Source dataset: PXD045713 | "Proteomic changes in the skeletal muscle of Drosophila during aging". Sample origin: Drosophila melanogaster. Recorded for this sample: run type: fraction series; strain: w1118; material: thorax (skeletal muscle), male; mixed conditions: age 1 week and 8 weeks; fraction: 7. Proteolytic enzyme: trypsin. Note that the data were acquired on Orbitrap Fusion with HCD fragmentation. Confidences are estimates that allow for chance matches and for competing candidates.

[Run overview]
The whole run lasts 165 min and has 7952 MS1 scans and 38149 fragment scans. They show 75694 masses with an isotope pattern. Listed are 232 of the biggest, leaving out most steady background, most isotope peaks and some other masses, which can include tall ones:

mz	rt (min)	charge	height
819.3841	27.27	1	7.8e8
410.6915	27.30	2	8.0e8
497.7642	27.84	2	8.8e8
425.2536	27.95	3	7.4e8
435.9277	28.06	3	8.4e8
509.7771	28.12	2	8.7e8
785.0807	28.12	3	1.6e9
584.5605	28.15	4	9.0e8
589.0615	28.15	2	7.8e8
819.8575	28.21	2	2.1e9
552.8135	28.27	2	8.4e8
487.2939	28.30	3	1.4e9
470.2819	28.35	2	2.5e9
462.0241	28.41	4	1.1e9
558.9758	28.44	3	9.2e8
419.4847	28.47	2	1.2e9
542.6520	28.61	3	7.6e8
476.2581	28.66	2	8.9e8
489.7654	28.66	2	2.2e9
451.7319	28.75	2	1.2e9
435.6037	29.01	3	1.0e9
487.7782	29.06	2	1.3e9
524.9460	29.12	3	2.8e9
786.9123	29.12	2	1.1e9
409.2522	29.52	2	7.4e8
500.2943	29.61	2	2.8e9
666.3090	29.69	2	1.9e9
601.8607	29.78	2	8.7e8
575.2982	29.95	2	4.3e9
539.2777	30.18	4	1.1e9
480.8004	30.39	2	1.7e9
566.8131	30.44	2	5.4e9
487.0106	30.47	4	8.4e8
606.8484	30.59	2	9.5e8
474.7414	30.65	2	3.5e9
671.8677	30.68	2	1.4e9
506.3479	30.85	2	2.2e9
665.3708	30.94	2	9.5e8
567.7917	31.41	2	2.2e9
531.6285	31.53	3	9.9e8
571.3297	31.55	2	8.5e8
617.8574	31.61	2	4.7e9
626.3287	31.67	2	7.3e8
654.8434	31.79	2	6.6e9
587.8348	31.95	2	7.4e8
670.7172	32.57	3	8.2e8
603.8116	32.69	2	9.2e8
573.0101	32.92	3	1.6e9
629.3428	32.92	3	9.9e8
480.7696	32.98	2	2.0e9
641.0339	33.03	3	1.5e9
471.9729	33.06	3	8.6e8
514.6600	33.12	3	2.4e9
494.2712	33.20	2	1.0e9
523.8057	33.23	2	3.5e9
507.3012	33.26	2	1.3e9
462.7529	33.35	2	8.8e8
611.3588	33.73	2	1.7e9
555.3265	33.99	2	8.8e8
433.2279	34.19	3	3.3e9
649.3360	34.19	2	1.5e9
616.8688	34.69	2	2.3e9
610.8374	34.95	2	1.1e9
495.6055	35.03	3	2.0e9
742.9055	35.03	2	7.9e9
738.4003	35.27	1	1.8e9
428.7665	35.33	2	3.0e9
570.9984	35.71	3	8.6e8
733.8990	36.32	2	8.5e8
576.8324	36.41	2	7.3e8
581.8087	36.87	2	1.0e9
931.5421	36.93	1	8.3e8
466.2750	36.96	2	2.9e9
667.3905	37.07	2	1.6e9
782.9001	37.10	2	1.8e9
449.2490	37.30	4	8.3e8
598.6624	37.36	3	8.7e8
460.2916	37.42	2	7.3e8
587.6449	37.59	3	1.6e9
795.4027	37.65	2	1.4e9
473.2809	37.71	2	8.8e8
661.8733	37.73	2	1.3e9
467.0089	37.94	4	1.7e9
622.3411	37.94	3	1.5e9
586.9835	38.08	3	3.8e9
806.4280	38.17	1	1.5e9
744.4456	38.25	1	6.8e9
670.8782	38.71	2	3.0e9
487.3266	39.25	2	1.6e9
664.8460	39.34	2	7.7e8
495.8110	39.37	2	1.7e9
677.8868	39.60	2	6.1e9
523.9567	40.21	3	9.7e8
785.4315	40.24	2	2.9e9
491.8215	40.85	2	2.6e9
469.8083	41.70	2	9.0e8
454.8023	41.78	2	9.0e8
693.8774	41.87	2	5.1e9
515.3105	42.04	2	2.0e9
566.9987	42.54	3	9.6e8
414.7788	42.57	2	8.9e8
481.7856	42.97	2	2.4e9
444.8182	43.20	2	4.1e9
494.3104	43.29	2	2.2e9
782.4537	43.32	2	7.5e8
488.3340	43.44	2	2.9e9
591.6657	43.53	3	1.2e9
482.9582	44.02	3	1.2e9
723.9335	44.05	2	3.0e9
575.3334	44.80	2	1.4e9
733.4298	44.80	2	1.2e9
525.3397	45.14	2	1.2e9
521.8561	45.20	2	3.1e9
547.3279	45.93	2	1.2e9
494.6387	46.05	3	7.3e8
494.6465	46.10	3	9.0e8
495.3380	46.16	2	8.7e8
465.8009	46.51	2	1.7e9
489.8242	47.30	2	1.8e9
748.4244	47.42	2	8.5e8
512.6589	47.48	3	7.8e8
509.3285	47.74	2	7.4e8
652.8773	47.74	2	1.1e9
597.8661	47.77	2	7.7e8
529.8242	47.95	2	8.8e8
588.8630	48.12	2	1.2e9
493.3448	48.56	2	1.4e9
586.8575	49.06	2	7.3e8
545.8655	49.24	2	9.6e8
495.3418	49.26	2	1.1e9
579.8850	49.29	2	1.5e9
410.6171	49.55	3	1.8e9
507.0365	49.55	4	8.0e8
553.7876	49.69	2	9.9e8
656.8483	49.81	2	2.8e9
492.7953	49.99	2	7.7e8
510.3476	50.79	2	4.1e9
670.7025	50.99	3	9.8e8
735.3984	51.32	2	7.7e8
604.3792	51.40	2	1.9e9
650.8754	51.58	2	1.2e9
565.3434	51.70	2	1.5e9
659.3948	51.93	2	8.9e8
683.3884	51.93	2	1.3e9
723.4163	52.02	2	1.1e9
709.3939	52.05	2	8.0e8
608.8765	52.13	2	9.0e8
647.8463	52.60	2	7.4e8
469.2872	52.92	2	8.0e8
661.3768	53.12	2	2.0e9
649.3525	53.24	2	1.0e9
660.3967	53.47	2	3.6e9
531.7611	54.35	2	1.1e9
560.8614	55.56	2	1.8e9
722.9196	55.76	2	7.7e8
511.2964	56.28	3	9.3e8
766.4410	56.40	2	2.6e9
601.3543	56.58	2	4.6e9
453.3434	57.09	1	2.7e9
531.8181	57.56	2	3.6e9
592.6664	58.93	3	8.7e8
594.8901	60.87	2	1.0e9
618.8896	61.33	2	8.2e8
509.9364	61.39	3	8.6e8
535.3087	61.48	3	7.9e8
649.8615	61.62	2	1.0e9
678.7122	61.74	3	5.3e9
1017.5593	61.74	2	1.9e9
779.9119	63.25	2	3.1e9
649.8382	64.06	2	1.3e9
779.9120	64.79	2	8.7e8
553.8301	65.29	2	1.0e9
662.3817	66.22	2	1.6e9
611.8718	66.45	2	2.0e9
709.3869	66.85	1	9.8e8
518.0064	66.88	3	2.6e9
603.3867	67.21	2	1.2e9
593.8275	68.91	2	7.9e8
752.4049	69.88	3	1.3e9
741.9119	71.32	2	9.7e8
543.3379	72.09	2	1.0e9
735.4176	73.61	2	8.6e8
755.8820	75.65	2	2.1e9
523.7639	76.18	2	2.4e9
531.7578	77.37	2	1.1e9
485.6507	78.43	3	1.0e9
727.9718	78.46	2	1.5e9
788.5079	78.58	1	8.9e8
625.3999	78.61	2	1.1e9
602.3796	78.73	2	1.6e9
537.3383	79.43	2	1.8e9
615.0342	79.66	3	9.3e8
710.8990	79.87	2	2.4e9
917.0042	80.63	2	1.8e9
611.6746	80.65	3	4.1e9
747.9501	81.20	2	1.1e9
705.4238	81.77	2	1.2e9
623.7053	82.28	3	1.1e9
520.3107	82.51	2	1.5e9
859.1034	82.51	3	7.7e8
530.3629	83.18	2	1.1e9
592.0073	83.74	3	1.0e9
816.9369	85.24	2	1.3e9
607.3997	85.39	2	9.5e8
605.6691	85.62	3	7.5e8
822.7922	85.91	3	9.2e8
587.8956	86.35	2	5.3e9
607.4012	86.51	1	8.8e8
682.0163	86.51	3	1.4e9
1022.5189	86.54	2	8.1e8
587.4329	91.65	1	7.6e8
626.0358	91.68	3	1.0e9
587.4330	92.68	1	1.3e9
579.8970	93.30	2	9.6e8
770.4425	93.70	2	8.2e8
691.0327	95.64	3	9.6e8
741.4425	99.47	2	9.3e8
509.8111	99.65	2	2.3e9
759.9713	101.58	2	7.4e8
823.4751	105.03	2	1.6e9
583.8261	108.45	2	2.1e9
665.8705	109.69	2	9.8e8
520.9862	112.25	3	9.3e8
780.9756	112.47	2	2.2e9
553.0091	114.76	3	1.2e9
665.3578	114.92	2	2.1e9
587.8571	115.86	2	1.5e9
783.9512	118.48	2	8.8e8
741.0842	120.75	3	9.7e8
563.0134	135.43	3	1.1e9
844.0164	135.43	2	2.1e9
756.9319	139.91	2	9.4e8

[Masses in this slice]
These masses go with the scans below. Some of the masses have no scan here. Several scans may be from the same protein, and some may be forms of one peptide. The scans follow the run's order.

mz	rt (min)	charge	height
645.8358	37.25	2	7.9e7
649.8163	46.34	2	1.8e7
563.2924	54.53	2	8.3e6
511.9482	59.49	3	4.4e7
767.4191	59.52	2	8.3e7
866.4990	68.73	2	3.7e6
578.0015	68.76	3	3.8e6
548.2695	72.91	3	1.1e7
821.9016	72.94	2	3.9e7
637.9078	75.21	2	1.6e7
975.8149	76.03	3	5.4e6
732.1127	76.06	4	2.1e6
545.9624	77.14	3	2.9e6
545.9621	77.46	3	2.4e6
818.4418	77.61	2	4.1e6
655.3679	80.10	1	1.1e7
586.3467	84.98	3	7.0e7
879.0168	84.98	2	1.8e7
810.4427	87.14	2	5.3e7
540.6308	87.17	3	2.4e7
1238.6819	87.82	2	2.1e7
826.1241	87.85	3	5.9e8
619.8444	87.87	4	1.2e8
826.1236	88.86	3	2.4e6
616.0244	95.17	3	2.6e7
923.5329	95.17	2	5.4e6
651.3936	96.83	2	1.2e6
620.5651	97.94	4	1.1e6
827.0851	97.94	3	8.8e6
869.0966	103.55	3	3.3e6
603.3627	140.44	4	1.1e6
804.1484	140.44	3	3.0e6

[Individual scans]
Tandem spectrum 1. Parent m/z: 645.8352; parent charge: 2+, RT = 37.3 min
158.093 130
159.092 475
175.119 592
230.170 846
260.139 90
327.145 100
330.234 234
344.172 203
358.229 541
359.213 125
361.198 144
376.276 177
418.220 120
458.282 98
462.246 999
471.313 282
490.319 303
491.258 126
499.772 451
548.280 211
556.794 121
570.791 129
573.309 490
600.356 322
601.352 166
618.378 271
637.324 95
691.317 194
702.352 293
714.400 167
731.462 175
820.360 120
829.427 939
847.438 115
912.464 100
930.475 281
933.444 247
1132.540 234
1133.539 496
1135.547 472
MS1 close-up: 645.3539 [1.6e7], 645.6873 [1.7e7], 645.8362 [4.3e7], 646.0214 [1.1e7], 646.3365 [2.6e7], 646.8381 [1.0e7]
Suggested sequence: (tmt)-QLENDTWR, 0.99
Assigned peaks: y(1)-NH3+ 158.09; Imm-W 159.09; y(1)+ 175.12; whole tag 230.17; a(1)+ 330.23; y(2)-NH3+ 344.17; b(1)+ 358.23; y(2)+ 361.20; y(3)+ 462.25; b(2)+ 471.31; b(3)+ 600.36; parent-NH3++ 637.32; y(5)+ 691.32; b(4)+ 714.40; y(6)+ 820.36; b(5)+ 829.43; b(6)-H2O+ 912.46; b(6)+ 930.48; y(7)+ 933.44

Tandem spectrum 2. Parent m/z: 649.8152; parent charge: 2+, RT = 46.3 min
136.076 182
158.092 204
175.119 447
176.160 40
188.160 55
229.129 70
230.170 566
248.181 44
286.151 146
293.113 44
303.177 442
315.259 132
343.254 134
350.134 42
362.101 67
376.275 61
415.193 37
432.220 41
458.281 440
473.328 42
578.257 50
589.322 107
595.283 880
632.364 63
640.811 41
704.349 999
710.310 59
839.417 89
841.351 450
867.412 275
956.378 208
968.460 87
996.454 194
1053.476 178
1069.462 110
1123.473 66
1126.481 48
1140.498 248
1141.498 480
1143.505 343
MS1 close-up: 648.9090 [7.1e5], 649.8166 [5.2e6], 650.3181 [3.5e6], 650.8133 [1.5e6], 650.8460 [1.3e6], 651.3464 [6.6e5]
Suggested sequence: (tmt)-LDMDYEGAR, 0.99
Assigned peaks: Imm-Y 136.08; y(1)-NH3+ 158.09; y(1)+ 175.12; y(2)-NH3+ 229.13; whole tag 230.17; y(3)-NH3+ 286.15; YE internal 293.11; y(3)+ 303.18; a(1)+ 315.26; b(1)+ 343.25; YEG internal 350.13; DMD internal 362.10; y(4)-NH3+ 415.19; y(4)+ 432.22; b(2)+ 458.28; y(5)-NH3+ 578.26; b(3)+ 589.32; y(5)+ 595.28; parent-H2O++ 640.81; b(4)+ 704.35; y(6)+ 710.31; a(5)+ 839.42; y(7)+ 841.35; b(5)+ 867.41; y(8)+ 956.38; a(6)+ 968.46; b(6)+ 996.45; b(7)+ 1053.48

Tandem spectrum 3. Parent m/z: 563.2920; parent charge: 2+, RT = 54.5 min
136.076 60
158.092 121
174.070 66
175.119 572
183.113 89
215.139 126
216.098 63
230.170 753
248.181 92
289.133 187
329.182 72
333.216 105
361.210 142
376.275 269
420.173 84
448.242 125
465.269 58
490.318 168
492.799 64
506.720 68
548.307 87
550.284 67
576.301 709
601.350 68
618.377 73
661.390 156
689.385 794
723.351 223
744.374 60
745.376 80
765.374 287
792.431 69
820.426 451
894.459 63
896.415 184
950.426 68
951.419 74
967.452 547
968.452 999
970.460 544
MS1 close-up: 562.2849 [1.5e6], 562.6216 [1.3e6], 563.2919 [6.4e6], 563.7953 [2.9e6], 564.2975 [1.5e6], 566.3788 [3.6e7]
Suggested sequence: (tmt)-MSQLMMR, 0.99
Assigned peaks: y(1)-NH3+ 158.09; y(1)+ 175.12; SQ internal 216.10; whole tag 230.17; y(2)-NH3+ 289.13; SQL internal 329.18; a(1)+ 333.22; b(1)+ 361.21; y(3)-NH3+ 420.17; b(2)+ 448.24; a(3)+ 548.31; y(4)+ 550.28; b(3)+ 576.30; a(4)+ 661.39; b(4)+ 689.39; y(6)+ 765.37; a(5)+ 792.43; b(5)+ 820.43

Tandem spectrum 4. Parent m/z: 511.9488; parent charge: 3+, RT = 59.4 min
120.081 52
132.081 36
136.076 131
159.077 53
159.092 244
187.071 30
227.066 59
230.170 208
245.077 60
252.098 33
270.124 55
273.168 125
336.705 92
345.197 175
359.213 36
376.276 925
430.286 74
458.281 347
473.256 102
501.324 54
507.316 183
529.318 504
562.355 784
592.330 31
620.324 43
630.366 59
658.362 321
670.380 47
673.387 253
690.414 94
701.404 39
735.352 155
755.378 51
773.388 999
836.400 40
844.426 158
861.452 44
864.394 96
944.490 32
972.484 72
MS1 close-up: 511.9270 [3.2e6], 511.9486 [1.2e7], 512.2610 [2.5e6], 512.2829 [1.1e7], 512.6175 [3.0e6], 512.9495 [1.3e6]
Suggested sequence: (tmt)-DLAEDAQWK(tmt), 0.99
Assigned peaks: DA-CO internal 159.08; Imm-W 159.09; DA internal 187.07; ED-H2O internal 227.07; whole tag 230.17; ED internal 245.08; y(2)-NH3++ 273.17; b(1)+ 345.20; y(1)+ 376.28; a(2)+ 430.29; b(2)+ 458.28; a(3)+ 501.32; b(3)+ 529.32; y(2)+ 562.36; a(4)+ 630.37; b(4)+ 658.36; y(3)-NH3+ 673.39; y(3)+ 690.41; b(5)-H2O+ 755.38; b(5)+ 773.39; b(6)+ 844.43; a(7)+ 944.49; b(7)+ 972.48

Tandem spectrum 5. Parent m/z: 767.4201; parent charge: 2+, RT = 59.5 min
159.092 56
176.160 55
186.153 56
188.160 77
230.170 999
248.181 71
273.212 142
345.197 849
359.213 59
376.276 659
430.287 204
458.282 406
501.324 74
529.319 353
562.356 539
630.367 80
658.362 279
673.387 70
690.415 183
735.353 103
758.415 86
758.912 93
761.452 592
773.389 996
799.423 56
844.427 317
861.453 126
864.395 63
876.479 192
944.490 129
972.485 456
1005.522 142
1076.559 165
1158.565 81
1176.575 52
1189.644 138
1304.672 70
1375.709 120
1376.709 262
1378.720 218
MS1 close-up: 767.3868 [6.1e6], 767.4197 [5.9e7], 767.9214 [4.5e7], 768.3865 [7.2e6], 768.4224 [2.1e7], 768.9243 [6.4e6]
Same neutral mass as scan 4, at another charge and at about the same time. Recurring here: scan 4's b(3)+, b(4)+, b(5)+, b(6)+, b(7)+, y(1)+, y(2)+ and y(3)+.
Suggested sequence: (tmt)-DLAEDAQWK(tmt), 0.99
Assigned peaks: Imm-W 159.09; whole tag 230.17; b(1)+ 345.20; y(1)+ 376.28; a(2)+ 430.29; b(2)+ 458.28; a(3)+ 501.32; b(3)+ 529.32; y(2)+ 562.36; a(4)+ 630.37; b(4)+ 658.36; y(3)-NH3+ 673.39; y(3)+ 690.42; parent-H2O++ 758.42; parent-NH3++ 758.91; y(4)+ 761.45; b(5)+ 773.39; b(6)+ 844.43; y(5)+ 876.48; a(7)+ 944.49; b(7)+ 972.49; y(6)+ 1005.52; y(7)+ 1076.56; b(8)+ 1158.57; y(8)+ 1189.64

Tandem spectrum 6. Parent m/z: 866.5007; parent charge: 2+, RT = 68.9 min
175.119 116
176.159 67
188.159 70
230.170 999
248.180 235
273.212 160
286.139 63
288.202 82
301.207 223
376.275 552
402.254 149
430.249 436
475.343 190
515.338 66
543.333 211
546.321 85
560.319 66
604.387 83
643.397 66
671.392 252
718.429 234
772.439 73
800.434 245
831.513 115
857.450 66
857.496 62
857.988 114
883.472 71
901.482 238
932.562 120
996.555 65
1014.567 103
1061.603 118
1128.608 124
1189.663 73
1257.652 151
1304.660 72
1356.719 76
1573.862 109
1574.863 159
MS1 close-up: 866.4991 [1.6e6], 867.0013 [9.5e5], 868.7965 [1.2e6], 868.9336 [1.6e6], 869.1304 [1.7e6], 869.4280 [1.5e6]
Suggested sequence: (tmt)-AELQETINEVK(tmt), 0.99
Assigned peaks: whole tag 230.17; a(1)+ 273.21; b(1)+ 301.21; y(1)+ 376.28; a(2)+ 402.25; b(2)+ 430.25; y(2)+ 475.34; a(3)+ 515.34; b(3)+ 543.33; y(3)+ 604.39; a(4)+ 643.40; b(4)+ 671.39; y(4)+ 718.43; a(5)+ 772.44; b(5)+ 800.43; y(5)+ 831.51; parent-H2O++ 857.50; parent-NH3++ 857.99; b(6)-H2O+ 883.47; b(6)+ 901.48; y(6)+ 932.56; b(7)-H2O+ 996.56; b(7)+ 1014.57; y(7)+ 1061.60; b(8)+ 1128.61; y(8)+ 1189.66; b(9)+ 1257.65; b(10)+ 1356.72

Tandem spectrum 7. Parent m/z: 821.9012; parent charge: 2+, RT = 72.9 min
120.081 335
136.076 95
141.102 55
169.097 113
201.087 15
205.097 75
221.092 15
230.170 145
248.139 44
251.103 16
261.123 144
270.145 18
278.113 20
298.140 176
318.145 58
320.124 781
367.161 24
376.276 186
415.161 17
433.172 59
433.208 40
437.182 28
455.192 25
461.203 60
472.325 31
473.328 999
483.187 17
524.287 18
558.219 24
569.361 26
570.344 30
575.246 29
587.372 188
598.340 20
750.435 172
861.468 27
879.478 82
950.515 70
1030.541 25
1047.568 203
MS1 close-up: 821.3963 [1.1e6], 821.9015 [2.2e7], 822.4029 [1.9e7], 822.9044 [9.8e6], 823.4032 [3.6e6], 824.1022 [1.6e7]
Suggested sequence: (ac)-AFGDYPAEYNPK(tmt), 0.99
Assigned peaks: Imm-F 120.08; Imm-Y 136.08; PA-CO internal 141.10; PA internal 169.10; AE internal 201.09; FG internal 205.10; whole tag 230.17; b(2)+ 261.12; YN internal 278.11; PAE internal 298.14; b(3)+ 318.15; FGD internal 320.12; y(1)+ 376.28; b(4)-H2O+ 415.16; b(4)+ 433.17; YPAE internal 461.20; y(2)+ 473.33; FGDY internal 483.19; y(7)++ 524.29; y(3)-H2O+ 569.36; y(3)-NH3+ 570.34; PAEYN internal 575.25; y(3)+ 587.37; y(4)+ 750.44; y(5)-H2O+ 861.47; y(5)+ 879.48; y(6)+ 950.52; y(7)-NH3+ 1030.54; y(7)+ 1047.57

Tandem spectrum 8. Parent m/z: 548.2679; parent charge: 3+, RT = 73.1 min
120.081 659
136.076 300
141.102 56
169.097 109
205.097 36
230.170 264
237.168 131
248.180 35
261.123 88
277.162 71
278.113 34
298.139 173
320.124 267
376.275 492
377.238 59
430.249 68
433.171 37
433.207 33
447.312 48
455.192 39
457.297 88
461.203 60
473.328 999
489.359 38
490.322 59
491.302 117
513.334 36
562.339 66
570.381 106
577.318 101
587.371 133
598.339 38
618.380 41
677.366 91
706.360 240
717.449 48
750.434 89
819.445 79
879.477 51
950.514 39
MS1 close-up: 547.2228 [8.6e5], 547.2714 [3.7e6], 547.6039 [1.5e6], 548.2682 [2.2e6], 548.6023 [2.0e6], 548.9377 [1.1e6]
Same neutral mass as scan 7, in a different charge state and at about the same time. The peaks in common include that scan's b(2)+, b(4)+, y(1)+, y(2)+, y(3)+, y(4)+, y(5)+ and y(6)+.
Suggested sequence: (ac)-AFGDYPAEYNPK(tmt), 0.99
Assigned peaks: Imm-F 120.08; Imm-Y 136.08; PA-CO internal 141.10; PA internal 169.10; FG internal 205.10; whole tag 230.17; y(2)++ 237.17; b(2)+ 261.12; YN internal 278.11; PAE internal 298.14; FGD internal 320.12; y(1)+ 376.28; b(4)+ 433.17; YPAE internal 461.20; y(2)+ 473.33; y(3)+ 587.37; y(4)+ 750.43; y(5)+ 879.48; y(6)+ 950.51

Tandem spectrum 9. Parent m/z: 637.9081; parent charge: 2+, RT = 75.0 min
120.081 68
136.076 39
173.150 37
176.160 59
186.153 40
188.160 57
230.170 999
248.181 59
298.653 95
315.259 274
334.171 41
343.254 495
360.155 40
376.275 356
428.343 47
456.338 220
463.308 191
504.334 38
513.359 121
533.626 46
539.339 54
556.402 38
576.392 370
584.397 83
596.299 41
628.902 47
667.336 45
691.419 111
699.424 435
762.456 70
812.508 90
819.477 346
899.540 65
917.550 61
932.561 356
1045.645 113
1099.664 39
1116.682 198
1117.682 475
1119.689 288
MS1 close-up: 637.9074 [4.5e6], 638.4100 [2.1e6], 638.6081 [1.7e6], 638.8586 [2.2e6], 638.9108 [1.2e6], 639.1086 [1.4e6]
Suggested sequence: (tmt)-LLGADLSK(tmt), 0.99
Assigned peaks: whole tag 230.17; a(1)+ 315.26; b(1)+ 343.25; y(1)+ 376.28; a(2)+ 428.34; b(2)+ 456.34; y(2)+ 463.31; b(3)+ 513.36; a(4)+ 556.40; y(3)+ 576.39; b(4)+ 584.40; parent-H2O++ 628.90; y(4)+ 691.42; b(5)+ 699.42; y(5)+ 762.46; b(6)+ 812.51; y(6)+ 819.48; b(7)+ 899.54; y(7)+ 932.56

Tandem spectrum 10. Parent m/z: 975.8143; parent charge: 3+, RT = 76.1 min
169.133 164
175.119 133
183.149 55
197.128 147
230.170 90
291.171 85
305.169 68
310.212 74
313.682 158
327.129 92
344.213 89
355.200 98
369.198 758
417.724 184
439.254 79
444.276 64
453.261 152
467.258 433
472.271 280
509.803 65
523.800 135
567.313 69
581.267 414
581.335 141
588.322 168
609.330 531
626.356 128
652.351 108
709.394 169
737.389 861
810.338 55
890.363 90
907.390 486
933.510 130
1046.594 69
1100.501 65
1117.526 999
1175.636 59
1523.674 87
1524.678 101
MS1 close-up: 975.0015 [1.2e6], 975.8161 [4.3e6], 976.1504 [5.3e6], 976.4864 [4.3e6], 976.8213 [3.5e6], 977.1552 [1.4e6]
Suggested sequence: (tmt)-NQHQPVIEQVGSFDPLPNDYNER, 0.99
Assigned peaks: PV-CO internal 169.13; y(1)+ 175.12; PV internal 197.13; whole tag 230.17; b(3)++ 305.17; PVI internal 310.21; PND internal 327.13; b(1)+ 344.21; b(4)++ 369.20; b(5)++ 417.72; PVIE internal 439.25; a(2)+ 444.28; b(6)++ 467.26; b(2)+ 472.27; b(7)++ 523.80; PVIEQ internal 567.31; y(4)+ 581.27; a(3)+ 581.34; b(8)++ 588.32; b(3)+ 609.33; b(9)++ 652.35; a(4)+ 709.39; b(4)+ 737.39; y(6)+ 810.34; y(7)-NH3+ 890.36; y(7)+ 907.39; b(6)+ 933.51; b(7)+ 1046.59; y(9)-NH3+ 1100.50; y(9)+ 1117.53; b(8)+ 1175.64; y(13)+ 1523.67; y(13)+ 13C 1524.68

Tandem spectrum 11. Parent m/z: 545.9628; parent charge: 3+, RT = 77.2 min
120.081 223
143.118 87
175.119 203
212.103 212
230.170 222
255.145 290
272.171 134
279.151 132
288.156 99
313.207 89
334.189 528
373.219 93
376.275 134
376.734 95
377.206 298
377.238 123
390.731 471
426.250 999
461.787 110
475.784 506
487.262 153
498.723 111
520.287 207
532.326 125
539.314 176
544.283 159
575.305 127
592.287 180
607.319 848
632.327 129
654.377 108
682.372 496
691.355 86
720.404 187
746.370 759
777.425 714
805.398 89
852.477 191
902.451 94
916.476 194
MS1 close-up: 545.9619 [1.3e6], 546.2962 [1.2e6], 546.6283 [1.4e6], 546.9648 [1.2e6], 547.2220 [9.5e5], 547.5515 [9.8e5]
Suggested sequence: (tmt)-M(ox)PTGNIGISFTPR, 0.99
Assigned peaks: Imm-F 120.08; y(1)+ 175.12; whole tag 230.17; y(2)-NH3+ 255.15; y(2)+ 272.17; y(3)+ 373.22; b(1)+ 377.21; y(4)+ 520.29; b(3)+ 575.31; y(5)+ 607.32; b(4)+ 632.33; b(5)-CH4SO+ 682.37; y(6)+ 720.40; b(5)+ 746.37; y(7)+ 777.43; b(7)-CH4SO+ 852.48; b(7)+ 916.48

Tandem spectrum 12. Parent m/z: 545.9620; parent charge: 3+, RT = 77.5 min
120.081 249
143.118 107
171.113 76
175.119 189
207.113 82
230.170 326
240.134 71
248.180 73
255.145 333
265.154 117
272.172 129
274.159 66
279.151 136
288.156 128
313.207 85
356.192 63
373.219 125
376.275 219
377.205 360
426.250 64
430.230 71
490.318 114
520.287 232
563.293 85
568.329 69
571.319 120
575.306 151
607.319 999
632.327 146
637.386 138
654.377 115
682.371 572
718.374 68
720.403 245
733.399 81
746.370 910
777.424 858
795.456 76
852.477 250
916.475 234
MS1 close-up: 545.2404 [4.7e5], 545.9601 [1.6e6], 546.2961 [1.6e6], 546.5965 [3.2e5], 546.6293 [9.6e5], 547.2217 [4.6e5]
The same precursor as scan 11 and at about the same time. Recurring here: that scan's b(7)+, y(1)+, y(2)+, y(3)+, y(4)+, y(5)+, y(6)+ and y(7)+.
Suggested sequence: (tmt)-M(ox)PTGNIGISFTPR, 0.99
Assigned peaks: Imm-F 120.08; IG-CO internal 143.12; IG internal 171.11; y(1)+ 175.12; whole tag 230.17; y(2)-NH3+ 255.15; y(2)+ 272.17; y(3)-NH3+ 356.19; y(3)+ 373.22; b(1)+ 377.21; y(4)+ 520.29; b(4)-CH4SO+ 568.33; b(3)+ 575.31; y(5)+ 607.32; b(4)+ 632.33; b(5)-CH4SO+ 682.37; a(5)+ 718.37; y(6)+ 720.40; b(5)+ 746.37; y(7)+ 777.42; b(6)-CH4SO+ 795.46; b(7)-CH4SO+ 852.48; b(7)+ 916.48

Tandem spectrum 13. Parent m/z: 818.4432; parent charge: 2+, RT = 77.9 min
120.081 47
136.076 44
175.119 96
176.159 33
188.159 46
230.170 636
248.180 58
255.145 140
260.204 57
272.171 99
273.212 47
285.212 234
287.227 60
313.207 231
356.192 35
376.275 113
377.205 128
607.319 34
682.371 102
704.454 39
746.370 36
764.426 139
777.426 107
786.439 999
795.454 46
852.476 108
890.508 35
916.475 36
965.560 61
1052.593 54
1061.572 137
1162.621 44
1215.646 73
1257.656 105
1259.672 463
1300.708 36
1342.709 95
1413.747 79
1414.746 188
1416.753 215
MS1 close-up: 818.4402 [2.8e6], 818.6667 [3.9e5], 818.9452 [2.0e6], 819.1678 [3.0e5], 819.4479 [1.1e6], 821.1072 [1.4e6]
Same neutral mass as scan 11, at another charge. Shared peaks include that scan's b(1)+, b(5)+, b(7)+, y(1)+, y(2)+, y(5)+ and y(7)+.
Suggested sequence: (tmt)-M(ox)PTGNIGISFTPR, 0.99
Assigned peaks: Imm-F 120.08; y(1)+ 175.12; whole tag 230.17; y(2)-NH3+ 255.15; y(2)+ 272.17; y(3)-NH3+ 356.19; b(1)+ 377.21; y(5)+ 607.32; b(5)-CH4SO+ 682.37; b(5)+ 746.37; y(7)+ 777.43; parent-CH4SO++ 786.44; b(6)-CH4SO+ 795.45; b(7)-CH4SO+ 852.48; y(8)+ 890.51; b(7)+ 916.48; b(8)-CH4SO+ 965.56; b(9)-CH4SO+ 1052.59; y(10)+ 1061.57; y(11)+ 1162.62; y(12)+ 1259.67; b(11)-CH4SO+ 1300.71

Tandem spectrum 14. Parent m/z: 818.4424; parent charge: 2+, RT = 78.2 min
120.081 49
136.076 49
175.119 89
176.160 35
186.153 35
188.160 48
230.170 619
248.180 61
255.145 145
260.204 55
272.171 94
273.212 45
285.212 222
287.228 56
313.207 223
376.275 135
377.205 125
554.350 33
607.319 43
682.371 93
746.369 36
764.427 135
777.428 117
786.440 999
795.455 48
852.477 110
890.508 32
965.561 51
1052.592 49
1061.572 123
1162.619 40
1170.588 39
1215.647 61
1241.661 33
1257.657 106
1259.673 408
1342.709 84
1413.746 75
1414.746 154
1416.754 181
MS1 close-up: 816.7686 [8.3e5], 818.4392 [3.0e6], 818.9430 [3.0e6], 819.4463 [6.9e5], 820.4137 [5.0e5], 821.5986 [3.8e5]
Same precursor as scan 13 and at about the same time. Shared peaks include scan 13's y(1)+, y(2)+, y(5)+, y(7)+, y(8)+, y(10)+, y(11)+ and y(12)+.
Suggested sequence: (tmt)-M(ox)PTGNIGISFTPR, 0.99
Assigned peaks: Imm-F 120.08; y(1)+ 175.12; whole tag 230.17; y(2)-NH3+ 255.15; y(2)+ 272.17; b(1)+ 377.21; y(5)+ 607.32; b(5)-CH4SO+ 682.37; b(5)+ 746.37; y(7)+ 777.43; parent-CH4SO++ 786.44; b(6)-CH4SO+ 795.46; b(7)-CH4SO+ 852.48; y(8)+ 890.51; b(8)-CH4SO+ 965.56; b(9)-CH4SO+ 1052.59; y(10)+ 1061.57; y(11)+ 1162.62; y(12)-H2O+ 1241.66; y(12)+ 1259.67

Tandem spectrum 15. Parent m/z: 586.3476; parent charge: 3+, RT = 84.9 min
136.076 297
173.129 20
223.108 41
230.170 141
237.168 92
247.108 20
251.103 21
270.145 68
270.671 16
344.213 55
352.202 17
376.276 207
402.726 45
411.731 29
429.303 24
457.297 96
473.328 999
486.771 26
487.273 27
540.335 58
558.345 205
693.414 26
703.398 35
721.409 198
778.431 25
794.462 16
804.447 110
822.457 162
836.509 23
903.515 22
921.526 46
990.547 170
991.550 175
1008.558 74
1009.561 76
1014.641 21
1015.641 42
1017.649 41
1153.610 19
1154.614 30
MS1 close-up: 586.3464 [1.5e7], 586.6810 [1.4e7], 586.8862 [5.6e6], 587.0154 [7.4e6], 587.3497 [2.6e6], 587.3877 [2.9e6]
Suggested sequence: (tmt)-NLTYTVSYIPK(tmt), 0.99
Assigned peaks: Imm-Y 136.08; SY-CO internal 223.11; whole tag 230.17; y(2)++ 237.17; SY internal 251.10; b(1)+ 344.21; y(1)+ 376.28; a(2)+ 429.30; b(2)+ 457.30; y(2)+ 473.33; b(3)-H2O+ 540.34; b(3)+ 558.35; a(4)+ 693.41; b(4)-H2O+ 703.40; b(4)+ 721.41; a(5)+ 794.46; b(5)-H2O+ 804.45; b(5)+ 822.46; y(5)+ 836.51; b(6)-H2O+ 903.52; b(6)+ 921.53; b(7)-H2O+ 990.55; b(7)-H2O+ 13C 991.55; b(7)+ 1008.56; b(7)+ 13C 1009.56; b(8)-H2O+ 1153.61

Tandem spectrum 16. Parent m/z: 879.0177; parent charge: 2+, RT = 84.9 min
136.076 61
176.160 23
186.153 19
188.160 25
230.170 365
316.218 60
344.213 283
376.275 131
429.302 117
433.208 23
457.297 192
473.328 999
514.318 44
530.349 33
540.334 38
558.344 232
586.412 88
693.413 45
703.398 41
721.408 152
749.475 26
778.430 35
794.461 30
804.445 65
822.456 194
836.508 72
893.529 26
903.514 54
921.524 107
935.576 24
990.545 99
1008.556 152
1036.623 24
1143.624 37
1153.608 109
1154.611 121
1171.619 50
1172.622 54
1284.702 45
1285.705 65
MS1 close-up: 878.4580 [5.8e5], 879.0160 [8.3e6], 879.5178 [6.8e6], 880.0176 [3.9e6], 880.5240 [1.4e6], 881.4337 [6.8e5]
Same neutral mass as scan 15, at another charge and at about the same time. The peaks in common include scan 15's b(3)+, b(4)+, b(5)+, b(6)+, b(7)+, y(1)+, y(2)+ and y(5)+.
Suggested sequence: (tmt)-NLTYTVSYIPK(tmt), 0.99
Assigned peaks: Imm-Y 136.08; whole tag 230.17; a(1)+ 316.22; b(1)+ 344.21; y(1)+ 376.28; a(2)+ 429.30; b(2)+ 457.30; y(2)+ 473.33; a(3)+ 530.35; b(3)-H2O+ 540.33; b(3)+ 558.34; y(3)+ 586.41; a(4)+ 693.41; b(4)-H2O+ 703.40; b(4)+ 721.41; y(4)+ 749.48; a(5)+ 794.46; b(5)-H2O+ 804.45; b(5)+ 822.46; y(5)+ 836.51; a(6)+ 893.53; b(6)-H2O+ 903.51; b(6)+ 921.52; y(6)+ 935.58; b(7)-H2O+ 990.55; b(7)+ 1008.56; y(7)+ 1036.62; a(8)+ 1143.62; b(8)-H2O+ 1153.61; b(8)-H2O+ 13C 1154.61; b(8)+ 1171.62; b(8)+ 13C 1172.62; b(9)+ 1284.70; b(9)+ 13C 1285.71

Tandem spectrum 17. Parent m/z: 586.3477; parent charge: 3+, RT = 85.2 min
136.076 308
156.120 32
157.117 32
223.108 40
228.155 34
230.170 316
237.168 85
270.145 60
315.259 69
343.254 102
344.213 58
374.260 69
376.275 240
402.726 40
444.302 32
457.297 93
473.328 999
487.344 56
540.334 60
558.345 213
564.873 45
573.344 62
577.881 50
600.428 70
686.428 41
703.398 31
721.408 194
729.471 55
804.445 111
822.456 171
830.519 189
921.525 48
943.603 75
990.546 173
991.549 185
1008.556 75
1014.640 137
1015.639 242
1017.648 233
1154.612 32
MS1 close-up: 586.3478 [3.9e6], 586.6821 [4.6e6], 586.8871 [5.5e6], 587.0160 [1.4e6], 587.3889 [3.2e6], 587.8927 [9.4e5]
Same precursor as scan 15 and at about the same time. Recurring here: scan 15's b(3)+, b(4)+, b(5)+, b(6)+, b(7)+, y(1)+, y(2)+ and y(2)++.
Suggested sequence: (tmt)-NLTYTVSYIPK(tmt), 0.99
Assigned peaks: Imm-Y 136.08; whole tag 230.17; y(2)++ 237.17; b(1)+ 344.21; y(1)+ 376.28; b(2)+ 457.30; y(2)+ 473.33; b(3)-H2O+ 540.33; b(3)+ 558.35; b(4)-H2O+ 703.40; b(4)+ 721.41; b(5)-H2O+ 804.45; b(5)+ 822.46; b(6)+ 921.53; b(7)-H2O+ 990.55; b(7)-H2O+ 13C 991.55; b(7)+ 1008.56

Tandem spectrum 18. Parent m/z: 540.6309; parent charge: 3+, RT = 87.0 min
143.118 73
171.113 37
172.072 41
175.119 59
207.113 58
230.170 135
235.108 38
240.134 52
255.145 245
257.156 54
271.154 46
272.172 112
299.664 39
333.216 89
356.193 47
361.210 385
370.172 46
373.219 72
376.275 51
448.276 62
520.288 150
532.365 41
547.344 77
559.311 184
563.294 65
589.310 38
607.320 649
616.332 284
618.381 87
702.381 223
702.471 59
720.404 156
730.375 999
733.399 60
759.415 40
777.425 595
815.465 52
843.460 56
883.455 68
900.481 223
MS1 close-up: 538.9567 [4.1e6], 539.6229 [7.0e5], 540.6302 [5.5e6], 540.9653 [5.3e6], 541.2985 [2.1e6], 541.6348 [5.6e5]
Relative to scan 12, the neutral mass is about 15.99 Da lighter. The peaks in common include that scan's y(1)+, y(2)+, y(3)+, y(4)+, y(5)+, y(6)+ and y(7)+. Moved by the same mass: that scan's b(1)+ to 361.21, b(3)+ to 559.31, b(4)+ to 616.33, b(5)+ to 730.38, b(7)+ to 900.48.
Suggested sequence: (tmt)-MPTGNIGISFTPR, 0.99
Assigned peaks: IG-CO internal 143.12; IG internal 171.11; GN internal 172.07; y(1)+ 175.12; SF-CO internal 207.11; whole tag 230.17; SF internal 235.11; y(2)-NH3+ 255.15; y(2)+ 272.17; a(1)+ 333.22; y(3)-NH3+ 356.19; b(1)+ 361.21; PTGN internal 370.17; y(3)+ 373.22; y(4)+ 520.29; b(3)+ 559.31; y(5)-H2O+ 589.31; y(5)+ 607.32; b(4)+ 616.33; a(5)+ 702.38; y(6)+ 720.40; b(5)+ 730.38; y(7)-H2O+ 759.42; y(7)+ 777.43; a(6)+ 815.47; b(6)+ 843.46; b(7)-NH3+ 883.46; b(7)+ 900.48

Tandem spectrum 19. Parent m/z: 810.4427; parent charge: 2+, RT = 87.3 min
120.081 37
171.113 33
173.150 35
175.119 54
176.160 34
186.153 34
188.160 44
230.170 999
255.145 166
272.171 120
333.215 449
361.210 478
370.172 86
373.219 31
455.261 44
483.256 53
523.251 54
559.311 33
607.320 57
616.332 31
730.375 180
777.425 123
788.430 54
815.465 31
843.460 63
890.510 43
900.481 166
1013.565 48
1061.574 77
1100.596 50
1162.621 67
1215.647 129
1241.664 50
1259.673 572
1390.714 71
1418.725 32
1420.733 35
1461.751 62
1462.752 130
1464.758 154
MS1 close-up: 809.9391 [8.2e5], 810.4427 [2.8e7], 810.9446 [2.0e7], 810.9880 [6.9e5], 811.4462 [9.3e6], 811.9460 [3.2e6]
The same neutral mass as scan 18, at another charge and at about the same time. Shared peaks include that scan's b(5)+, b(6)+, b(7)+, y(1)+, y(2)+, y(3)+, y(5)+ and y(7)+.
Suggested sequence: (tmt)-MPTGNIGISFTPR, 0.99
Assigned peaks: Imm-F 120.08; IG internal 171.11; y(1)+ 175.12; whole tag 230.17; y(2)-NH3+ 255.15; y(2)+ 272.17; a(1)+ 333.22; b(1)+ 361.21; PTGN internal 370.17; y(3)+ 373.22; PTGNI internal 483.26; b(3)+ 559.31; y(5)+ 607.32; b(4)+ 616.33; b(5)+ 730.38; y(7)+ 777.43; a(6)+ 815.47; b(6)+ 843.46; y(8)+ 890.51; b(7)+ 900.48; b(8)+ 1013.57; y(10)+ 1061.57; b(9)+ 1100.60; y(11)+ 1162.62; y(12)-H2O+ 1241.66; y(12)+ 1259.67

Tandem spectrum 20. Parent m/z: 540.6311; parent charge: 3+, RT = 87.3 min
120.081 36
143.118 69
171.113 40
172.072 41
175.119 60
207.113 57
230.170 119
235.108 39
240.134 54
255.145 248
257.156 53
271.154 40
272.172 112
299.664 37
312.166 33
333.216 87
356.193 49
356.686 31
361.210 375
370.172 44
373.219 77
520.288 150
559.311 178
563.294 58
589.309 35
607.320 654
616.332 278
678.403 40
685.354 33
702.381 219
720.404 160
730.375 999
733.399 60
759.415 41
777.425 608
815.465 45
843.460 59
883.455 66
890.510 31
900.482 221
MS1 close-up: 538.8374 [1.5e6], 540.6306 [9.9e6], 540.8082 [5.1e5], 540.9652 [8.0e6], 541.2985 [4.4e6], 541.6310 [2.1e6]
Same precursor as scan 18 and at about the same time. The peaks in common include scan 18's b(7)+, y(1)+, y(2)+, y(3)+, y(4)+, y(5)+, y(6)+ and y(7)+.
Suggested sequence: (tmt)-MPTGNIGISFTPR, 0.99
Assigned peaks: Imm-F 120.08; IG-CO internal 143.12; IG internal 171.11; GN internal 172.07; y(1)+ 175.12; SF-CO internal 207.11; whole tag 230.17; SF internal 235.11; y(2)-NH3+ 255.15; y(2)+ 272.17; a(1)+ 333.22; y(3)-NH3+ 356.19; b(1)+ 361.21; PTGN internal 370.17; y(3)+ 373.22; y(4)+ 520.29; b(3)+ 559.31; y(5)-H2O+ 589.31; y(5)+ 607.32; b(4)+ 616.33; a(5)+ 702.38; y(6)+ 720.40; b(5)+ 730.38; y(7)-H2O+ 759.42; y(7)+ 777.43; a(6)+ 815.47; b(6)+ 843.46; b(7)-NH3+ 883.46; y(8)+ 890.51; b(7)+ 900.48

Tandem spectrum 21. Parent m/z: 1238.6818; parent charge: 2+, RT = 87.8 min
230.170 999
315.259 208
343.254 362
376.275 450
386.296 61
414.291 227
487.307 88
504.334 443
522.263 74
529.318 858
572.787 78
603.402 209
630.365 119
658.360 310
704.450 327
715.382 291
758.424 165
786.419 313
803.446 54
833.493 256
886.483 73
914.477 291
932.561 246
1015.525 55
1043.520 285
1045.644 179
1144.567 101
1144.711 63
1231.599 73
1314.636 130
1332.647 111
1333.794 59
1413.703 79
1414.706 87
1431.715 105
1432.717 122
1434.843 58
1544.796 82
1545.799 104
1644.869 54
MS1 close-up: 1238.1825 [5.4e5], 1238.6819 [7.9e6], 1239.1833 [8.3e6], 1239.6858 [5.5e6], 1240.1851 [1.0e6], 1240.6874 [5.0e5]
Suggested sequence: (tmt)-LADEGAQETSTVIVETVQK(tmt), 0.99
Assigned peaks: whole tag 230.17; a(1)+ 315.26; b(1)+ 343.25; y(1)+ 376.28; a(2)+ 386.30; b(2)+ 414.29; y(2)-NH3+ 487.31; y(2)+ 504.33; b(3)+ 529.32; y(3)+ 603.40; a(4)+ 630.37; b(4)+ 658.36; y(4)+ 704.45; b(5)+ 715.38; a(6)+ 758.42; b(6)+ 786.42; y(5)+ 833.49; a(7)+ 886.48; b(7)+ 914.48; y(6)+ 932.56; a(8)+ 1015.53; b(8)+ 1043.52; y(7)+ 1045.64; b(9)+ 1144.57; y(8)+ 1144.71; b(10)+ 1231.60; b(11)-H2O+ 1314.64; b(11)+ 1332.65; b(12)-H2O+ 1413.70; b(12)-H2O+ 13C 1414.71; b(12)+ 1431.72; b(12)+ 13C 1432.72; b(13)+ 1544.80; b(13)+ 13C 1545.80

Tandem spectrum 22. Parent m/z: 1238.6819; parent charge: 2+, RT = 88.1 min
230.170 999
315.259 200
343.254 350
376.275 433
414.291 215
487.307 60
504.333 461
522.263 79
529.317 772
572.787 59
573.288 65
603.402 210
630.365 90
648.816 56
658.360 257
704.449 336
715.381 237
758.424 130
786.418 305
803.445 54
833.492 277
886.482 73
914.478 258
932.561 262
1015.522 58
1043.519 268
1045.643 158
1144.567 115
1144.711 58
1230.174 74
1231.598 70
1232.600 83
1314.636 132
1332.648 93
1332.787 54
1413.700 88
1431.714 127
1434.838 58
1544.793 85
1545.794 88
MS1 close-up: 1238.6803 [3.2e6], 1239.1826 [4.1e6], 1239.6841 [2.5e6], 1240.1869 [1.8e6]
The same precursor as scan 21 and at about the same time. Recurring here: scan 21's y(1)+, y(2)+, y(3)+, y(4)+, y(5)+, y(6)+, y(7)+ and y(8)+.
Suggested sequence: (tmt)-LADEGAQETSTVIVETVQK(tmt), 0.99
Assigned peaks: whole tag 230.17; a(1)+ 315.26; b(1)+ 343.25; y(1)+ 376.28; b(2)+ 414.29; y(2)-NH3+ 487.31; y(2)+ 504.33; b(3)+ 529.32; y(3)+ 603.40; a(4)+ 630.37; b(4)+ 658.36; y(4)+ 704.45; b(5)+ 715.38; a(6)+ 758.42; b(6)+ 786.42; y(5)+ 833.49; a(7)+ 886.48; b(7)+ 914.48; y(6)+ 932.56; a(8)+ 1015.52; b(8)+ 1043.52; y(7)+ 1045.64; b(9)+ 1144.57; y(8)+ 1144.71; parent-NH3++ 1230.17; b(10)+ 1231.60; b(10)+ 13C 1232.60; b(11)-H2O+ 1314.64; b(11)+ 1332.65; y(10)+ 1332.79; b(12)-H2O+ 1413.70; b(12)+ 1431.71; b(13)+ 1544.79; b(13)+ 13C 1545.79

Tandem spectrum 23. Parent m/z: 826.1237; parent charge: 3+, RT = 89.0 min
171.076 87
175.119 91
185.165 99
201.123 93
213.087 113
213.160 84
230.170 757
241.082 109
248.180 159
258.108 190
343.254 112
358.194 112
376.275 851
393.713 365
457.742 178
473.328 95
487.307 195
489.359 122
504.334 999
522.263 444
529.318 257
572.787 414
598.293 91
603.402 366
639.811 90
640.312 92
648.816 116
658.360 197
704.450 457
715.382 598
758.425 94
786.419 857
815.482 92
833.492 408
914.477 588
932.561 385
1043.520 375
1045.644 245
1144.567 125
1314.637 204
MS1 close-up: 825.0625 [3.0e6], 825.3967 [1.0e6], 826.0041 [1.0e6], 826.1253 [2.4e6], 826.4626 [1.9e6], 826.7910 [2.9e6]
Same neutral mass as scan 22, in a different charge state. Recurring here: that scan's b(9)+, y(1)+, y(2)+, y(3)+, y(4)+, y(5)+, y(6)+ and y(7)+.
Suggested sequence: (tmt)-LADEGAQETSTVIVETVQK(tmt), 0.99
Assigned peaks: VI-CO internal 185.17; TV internal 201.12; VI internal 213.16; whole tag 230.17; QE internal 258.11; b(1)+ 343.25; y(1)+ 376.28; y(2)-NH3+ 487.31; y(2)+ 504.33; b(3)+ 529.32; y(3)+ 603.40; b(4)+ 658.36; y(4)+ 704.45; b(5)+ 715.38; a(6)+ 758.43; b(6)+ 786.42; y(5)-H2O+ 815.48; y(5)+ 833.49; b(7)+ 914.48; y(6)+ 932.56; b(8)+ 1043.52; y(7)+ 1045.64; b(9)+ 1144.57; b(11)-H2O+ 1314.64

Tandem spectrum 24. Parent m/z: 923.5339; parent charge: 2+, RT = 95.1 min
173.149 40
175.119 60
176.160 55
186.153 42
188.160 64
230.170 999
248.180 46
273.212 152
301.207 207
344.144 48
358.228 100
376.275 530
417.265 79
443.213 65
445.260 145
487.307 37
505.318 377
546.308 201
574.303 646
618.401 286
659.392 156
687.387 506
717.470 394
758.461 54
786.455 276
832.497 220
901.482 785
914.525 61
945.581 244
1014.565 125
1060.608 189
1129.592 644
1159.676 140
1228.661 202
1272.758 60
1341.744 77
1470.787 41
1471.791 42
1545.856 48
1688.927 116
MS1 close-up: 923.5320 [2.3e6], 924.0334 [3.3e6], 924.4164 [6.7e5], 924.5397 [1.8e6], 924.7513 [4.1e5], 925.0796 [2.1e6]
Suggested sequence: (tmt)-AGSEIVDIDVIEK(tmt), 0.99
Assigned peaks: whole tag 230.17; a(1)+ 273.21; b(1)+ 301.21; DID internal 344.14; b(2)+ 358.23; y(1)+ 376.28; a(3)+ 417.27; VDID internal 443.21; b(3)+ 445.26; y(2)-H2O+ 487.31; y(2)+ 505.32; a(4)+ 546.31; b(4)+ 574.30; y(3)+ 618.40; a(5)+ 659.39; b(5)+ 687.39; y(4)+ 717.47; a(6)+ 758.46; b(6)+ 786.46; y(5)+ 832.50; b(7)+ 901.48; parent-H2O++ 914.53; y(6)+ 945.58; b(8)+ 1014.57; y(7)+ 1060.61; b(9)+ 1129.59; y(8)+ 1159.68; b(10)+ 1228.66; y(9)+ 1272.76; b(11)+ 1341.74; b(12)+ 1470.79; b(12)+ 13C 1471.79; y(12)+ 1545.86

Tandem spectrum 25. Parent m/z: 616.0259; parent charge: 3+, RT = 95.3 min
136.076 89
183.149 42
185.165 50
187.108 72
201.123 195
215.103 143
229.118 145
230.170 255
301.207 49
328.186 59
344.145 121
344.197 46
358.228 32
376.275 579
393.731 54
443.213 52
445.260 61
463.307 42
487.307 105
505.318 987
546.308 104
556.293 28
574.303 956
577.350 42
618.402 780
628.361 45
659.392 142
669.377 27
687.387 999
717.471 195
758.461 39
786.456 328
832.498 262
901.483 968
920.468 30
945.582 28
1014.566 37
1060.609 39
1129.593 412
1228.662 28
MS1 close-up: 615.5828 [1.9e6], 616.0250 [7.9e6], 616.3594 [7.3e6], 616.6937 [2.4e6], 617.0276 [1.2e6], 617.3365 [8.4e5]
The same neutral mass as scan 24, at another charge and at about the same time. The peaks in common include scan 24's b(10)+, y(1)+, y(2)+, y(3)+, y(4)+, y(5)+, y(6)+ and y(7)+.
Suggested sequence: (tmt)-AGSEIVDIDVIEK(tmt), 0.99
Assigned peaks: VD-CO internal 187.11; DI-CO internal 201.12; VD internal 215.10; DI internal 229.12; whole tag 230.17; b(1)+ 301.21; IVD internal 328.19; DID internal 344.15; b(2)+ 358.23; y(1)+ 376.28; VDID internal 443.21; b(3)+ 445.26; y(2)-H2O+ 487.31; y(2)+ 505.32; a(4)+ 546.31; b(4)-H2O+ 556.29; b(4)+ 574.30; y(3)+ 618.40; a(5)+ 659.39; b(5)-H2O+ 669.38; b(5)+ 687.39; y(4)+ 717.47; a(6)+ 758.46; b(6)+ 786.46; y(5)+ 832.50; b(7)+ 901.48; y(6)+ 945.58; b(8)+ 1014.57; y(7)+ 1060.61; b(9)+ 1129.59; b(10)+ 1228.66

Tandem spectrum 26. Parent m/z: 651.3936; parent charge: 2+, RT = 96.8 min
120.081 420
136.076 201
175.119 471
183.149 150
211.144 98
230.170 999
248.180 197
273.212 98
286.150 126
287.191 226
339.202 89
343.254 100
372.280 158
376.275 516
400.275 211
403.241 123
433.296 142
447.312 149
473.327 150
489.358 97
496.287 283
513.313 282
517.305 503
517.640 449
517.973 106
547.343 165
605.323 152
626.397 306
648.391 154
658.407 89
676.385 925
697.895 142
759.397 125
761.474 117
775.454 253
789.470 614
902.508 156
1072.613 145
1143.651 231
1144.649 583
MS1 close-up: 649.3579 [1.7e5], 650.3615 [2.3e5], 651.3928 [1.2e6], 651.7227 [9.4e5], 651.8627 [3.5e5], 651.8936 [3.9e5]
Suggested sequence: (tmt)-GIFEIPLQR, 0.99
Assigned peaks: Imm-F 120.08; y(1)+ 175.12; IP-CO internal 183.15; IP internal 211.14; whole tag 230.17; y(2)-NH3+ 286.15; b(1)+ 287.19; PLQ internal 339.20; a(2)+ 372.28; b(2)+ 400.28; y(4)-NH3+ 496.29; y(4)+ 513.31; b(3)+ 547.34; y(5)+ 626.40; a(4)+ 648.39; b(4)+ 676.39; a(5)+ 761.47; b(5)+ 789.47; y(7)+ 902.51

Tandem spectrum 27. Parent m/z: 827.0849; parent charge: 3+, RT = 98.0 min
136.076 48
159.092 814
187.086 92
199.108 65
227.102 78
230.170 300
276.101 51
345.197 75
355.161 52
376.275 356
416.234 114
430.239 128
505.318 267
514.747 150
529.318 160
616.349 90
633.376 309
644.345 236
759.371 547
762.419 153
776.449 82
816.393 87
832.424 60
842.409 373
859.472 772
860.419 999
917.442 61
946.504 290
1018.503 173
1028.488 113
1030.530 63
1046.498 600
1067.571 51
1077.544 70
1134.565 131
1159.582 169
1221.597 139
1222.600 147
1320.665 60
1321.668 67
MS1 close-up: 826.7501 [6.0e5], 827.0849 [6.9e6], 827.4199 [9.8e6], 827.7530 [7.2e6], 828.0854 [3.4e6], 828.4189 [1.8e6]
Suggested sequence: (tmt)-DAIDDTWIVSGMSPEQEK(tmt), 0.99
Assigned peaks: Imm-W 159.09; PE-CO internal 199.11; PE internal 227.10; whole tag 230.17; SGM internal 276.10; b(1)+ 345.20; PEQ internal 355.16; y(1)+ 376.28; b(2)+ 416.23; y(5)++ 430.24; y(2)+ 505.32; b(3)+ 529.32; y(3)-NH3+ 616.35; y(3)+ 633.38; b(4)+ 644.35; b(5)+ 759.37; y(4)+ 762.42; a(6)+ 832.42; b(6)-H2O+ 842.41; y(5)+ 859.47; b(6)+ 860.42; y(6)+ 946.50; a(7)+ 1018.50; b(7)-H2O+ 1028.49; b(7)+ 1046.50; y(7)+ 1077.54; y(8)+ 1134.57; b(8)+ 1159.58; y(9)+ 1221.60; y(9)+ 13C 1222.60; y(10)+ 1320.67; y(10)+ 13C 1321.67

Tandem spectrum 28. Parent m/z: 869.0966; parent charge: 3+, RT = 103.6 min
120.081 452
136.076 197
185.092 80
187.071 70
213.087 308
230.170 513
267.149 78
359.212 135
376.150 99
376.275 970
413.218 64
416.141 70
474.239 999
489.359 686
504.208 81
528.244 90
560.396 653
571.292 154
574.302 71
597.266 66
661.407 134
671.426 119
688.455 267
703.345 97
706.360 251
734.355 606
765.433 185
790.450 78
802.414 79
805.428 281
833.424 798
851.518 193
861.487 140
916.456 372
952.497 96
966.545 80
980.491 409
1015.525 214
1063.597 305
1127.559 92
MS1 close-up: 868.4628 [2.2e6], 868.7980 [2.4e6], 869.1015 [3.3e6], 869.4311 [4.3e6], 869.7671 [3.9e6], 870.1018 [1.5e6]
Suggested sequence: (tmt)-EDPYVFFGENDPDYQAIK(tmt), 0.99
Assigned peaks: Imm-F 120.08; Imm-Y 136.08; DP-CO internal 185.09; GE internal 187.07; DP internal 213.09; whole tag 230.17; b(1)+ 359.21; DPY internal 376.15; y(1)+ 376.28; GEND internal 416.14; b(2)+ 474.24; y(2)+ 489.36; PDYQ internal 504.21; y(3)+ 560.40; b(3)+ 571.29; y(4)-NH3+ 671.43; y(4)+ 688.46; a(4)+ 706.36; b(4)+ 734.36; a(5)+ 805.43; b(5)+ 833.42; y(5)+ 851.52; a(6)+ 952.50; y(6)+ 966.55; b(6)+ 980.49; y(7)+ 1063.60; b(7)+ 1127.56

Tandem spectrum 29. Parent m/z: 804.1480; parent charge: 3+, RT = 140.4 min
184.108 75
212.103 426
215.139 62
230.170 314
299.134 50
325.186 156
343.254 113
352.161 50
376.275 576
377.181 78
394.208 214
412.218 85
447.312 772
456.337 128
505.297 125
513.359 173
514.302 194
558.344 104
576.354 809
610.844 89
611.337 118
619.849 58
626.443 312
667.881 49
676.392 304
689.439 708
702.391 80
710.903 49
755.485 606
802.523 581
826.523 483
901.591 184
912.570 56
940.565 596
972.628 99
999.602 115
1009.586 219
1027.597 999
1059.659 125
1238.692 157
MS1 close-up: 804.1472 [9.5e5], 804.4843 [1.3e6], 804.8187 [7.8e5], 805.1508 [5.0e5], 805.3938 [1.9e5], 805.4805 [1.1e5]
Suggested sequence: (tmt)-LLGLEANSPNLSAVLLEAK(tmt), 0.99
Assigned peaks: PN-CO internal 184.11; PN internal 212.10; whole tag 230.17; NSP internal 299.13; PNL internal 325.19; b(1)+ 343.25; y(1)+ 376.28; SPNL internal 412.22; y(2)+ 447.31; b(2)+ 456.34; b(3)+ 513.36; y(3)-H2O+ 558.34; y(3)+ 576.35; b(4)+ 626.44; y(4)+ 689.44; b(5)+ 755.49; y(5)+ 802.52; b(6)+ 826.52; y(6)+ 901.59; a(7)+ 912.57; b(7)+ 940.57; y(7)+ 972.63; a(8)+ 999.60; b(8)-H2O+ 1009.59; b(8)+ 1027.60; y(8)+ 1059.66; b(10)+ 1238.69

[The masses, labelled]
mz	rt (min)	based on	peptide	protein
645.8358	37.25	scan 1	(tmt)-QLENDTWR	cher
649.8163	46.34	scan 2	(tmt)-LDMDYEGAR	IP08228p (Q4V6J9)
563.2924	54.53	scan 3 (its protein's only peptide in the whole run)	(tmt)-MSQLMMR	RE16337p (Q9VXH4) (rests on one peptide)
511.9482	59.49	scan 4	(tmt)-DLAEDAQWK(tmt)	cher
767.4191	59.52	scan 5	(tmt)-DLAEDAQWK(tmt)	cher
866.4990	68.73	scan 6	(tmt)-AELQETINEVK(tmt)	Fam114A
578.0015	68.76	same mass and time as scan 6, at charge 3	(tmt)-AELQETINEVK(tmt)	Fam114A
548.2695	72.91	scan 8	(ac)-AFGDYPAEYNPK(tmt)	ATPsynF
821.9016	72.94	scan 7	(ac)-AFGDYPAEYNPK(tmt)	ATPsynF
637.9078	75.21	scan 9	(tmt)-LLGADLSK(tmt)	Nsun2
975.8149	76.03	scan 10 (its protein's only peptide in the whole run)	(tmt)-NQHQPVIEQVGSFDPLPNDYNER	mRpS16 (rests on one peptide)
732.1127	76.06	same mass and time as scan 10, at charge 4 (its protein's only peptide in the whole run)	(tmt)-NQHQPVIEQVGSFDPLPNDYNER	mRpS16 (rests on one peptide)
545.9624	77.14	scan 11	(tmt)-M(ox)PTGNIGISFTPR	cher
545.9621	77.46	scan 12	(tmt)-M(ox)PTGNIGISFTPR	cher
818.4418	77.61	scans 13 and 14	(tmt)-M(ox)PTGNIGISFTPR	cher
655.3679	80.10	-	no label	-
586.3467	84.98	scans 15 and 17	(tmt)-NLTYTVSYIPK(tmt)	cher
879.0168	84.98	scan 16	(tmt)-NLTYTVSYIPK(tmt)	cher
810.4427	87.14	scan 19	(tmt)-MPTGNIGISFTPR	cher
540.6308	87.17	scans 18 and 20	(tmt)-MPTGNIGISFTPR	cher
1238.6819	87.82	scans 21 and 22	(tmt)-LADEGAQETSTVIVETVQK(tmt)	cher
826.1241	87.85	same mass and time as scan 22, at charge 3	(tmt)-LADEGAQETSTVIVETVQK(tmt)	cher
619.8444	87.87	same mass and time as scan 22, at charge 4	(tmt)-LADEGAQETSTVIVETVQK(tmt)	cher
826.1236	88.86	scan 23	(tmt)-LADEGAQETSTVIVETVQK(tmt)	cher
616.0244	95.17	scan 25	(tmt)-AGSEIVDIDVIEK(tmt)	cher
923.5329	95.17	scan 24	(tmt)-AGSEIVDIDVIEK(tmt)	cher
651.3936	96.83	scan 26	(tmt)-GIFEIPLQR	IP08228p (Q4V6J9)
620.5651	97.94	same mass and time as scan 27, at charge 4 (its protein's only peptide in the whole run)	(tmt)-DAIDDTWIVSGMSPEQEK(tmt)	ECSIT (rests on one peptide)
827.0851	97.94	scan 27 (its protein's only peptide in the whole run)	(tmt)-DAIDDTWIVSGMSPEQEK(tmt)	ECSIT (rests on one peptide)
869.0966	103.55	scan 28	(tmt)-EDPYVFFGENDPDYQAIK(tmt)	Nsun2
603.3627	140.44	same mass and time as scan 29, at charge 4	(tmt)-LLGLEANSPNLSAVLLEAK(tmt)	Fam114A
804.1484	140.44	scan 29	(tmt)-LLGLEANSPNLSAVLLEAK(tmt)	Fam114A

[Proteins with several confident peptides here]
- Scans 1, 4, 5, 11, 12, 13, 14, 15, 16, 17, 18, 19, 20, 21, 22, 23, 24 and 25: 6 peptides of Filamin-A (cher, Q9VEN1). These scans cover residues 6-14, 312-322, 409-416, 1264-1276, 1566-1578 and 2084-2102 of its 2210 residues.
- Scans 2 and 26: 2 peptides of IP08228p (CG15912, Q4V6J9). These scans cover residues 181-189 and 204-212 of its 247 residues.
- Scans 6 and 29: 2 peptides of FI01459p (Fam114A, Q9VF39). These scans cover residues 197-215 and 279-289 of its 460 residues.
- Scans 9 and 28: 2 peptides of tRNA (cytosine(34)-C(5))-methyltransferase (Nsun2, Q9W4M9). These scans cover residues 489-506 and 670-677 of its 746 residues.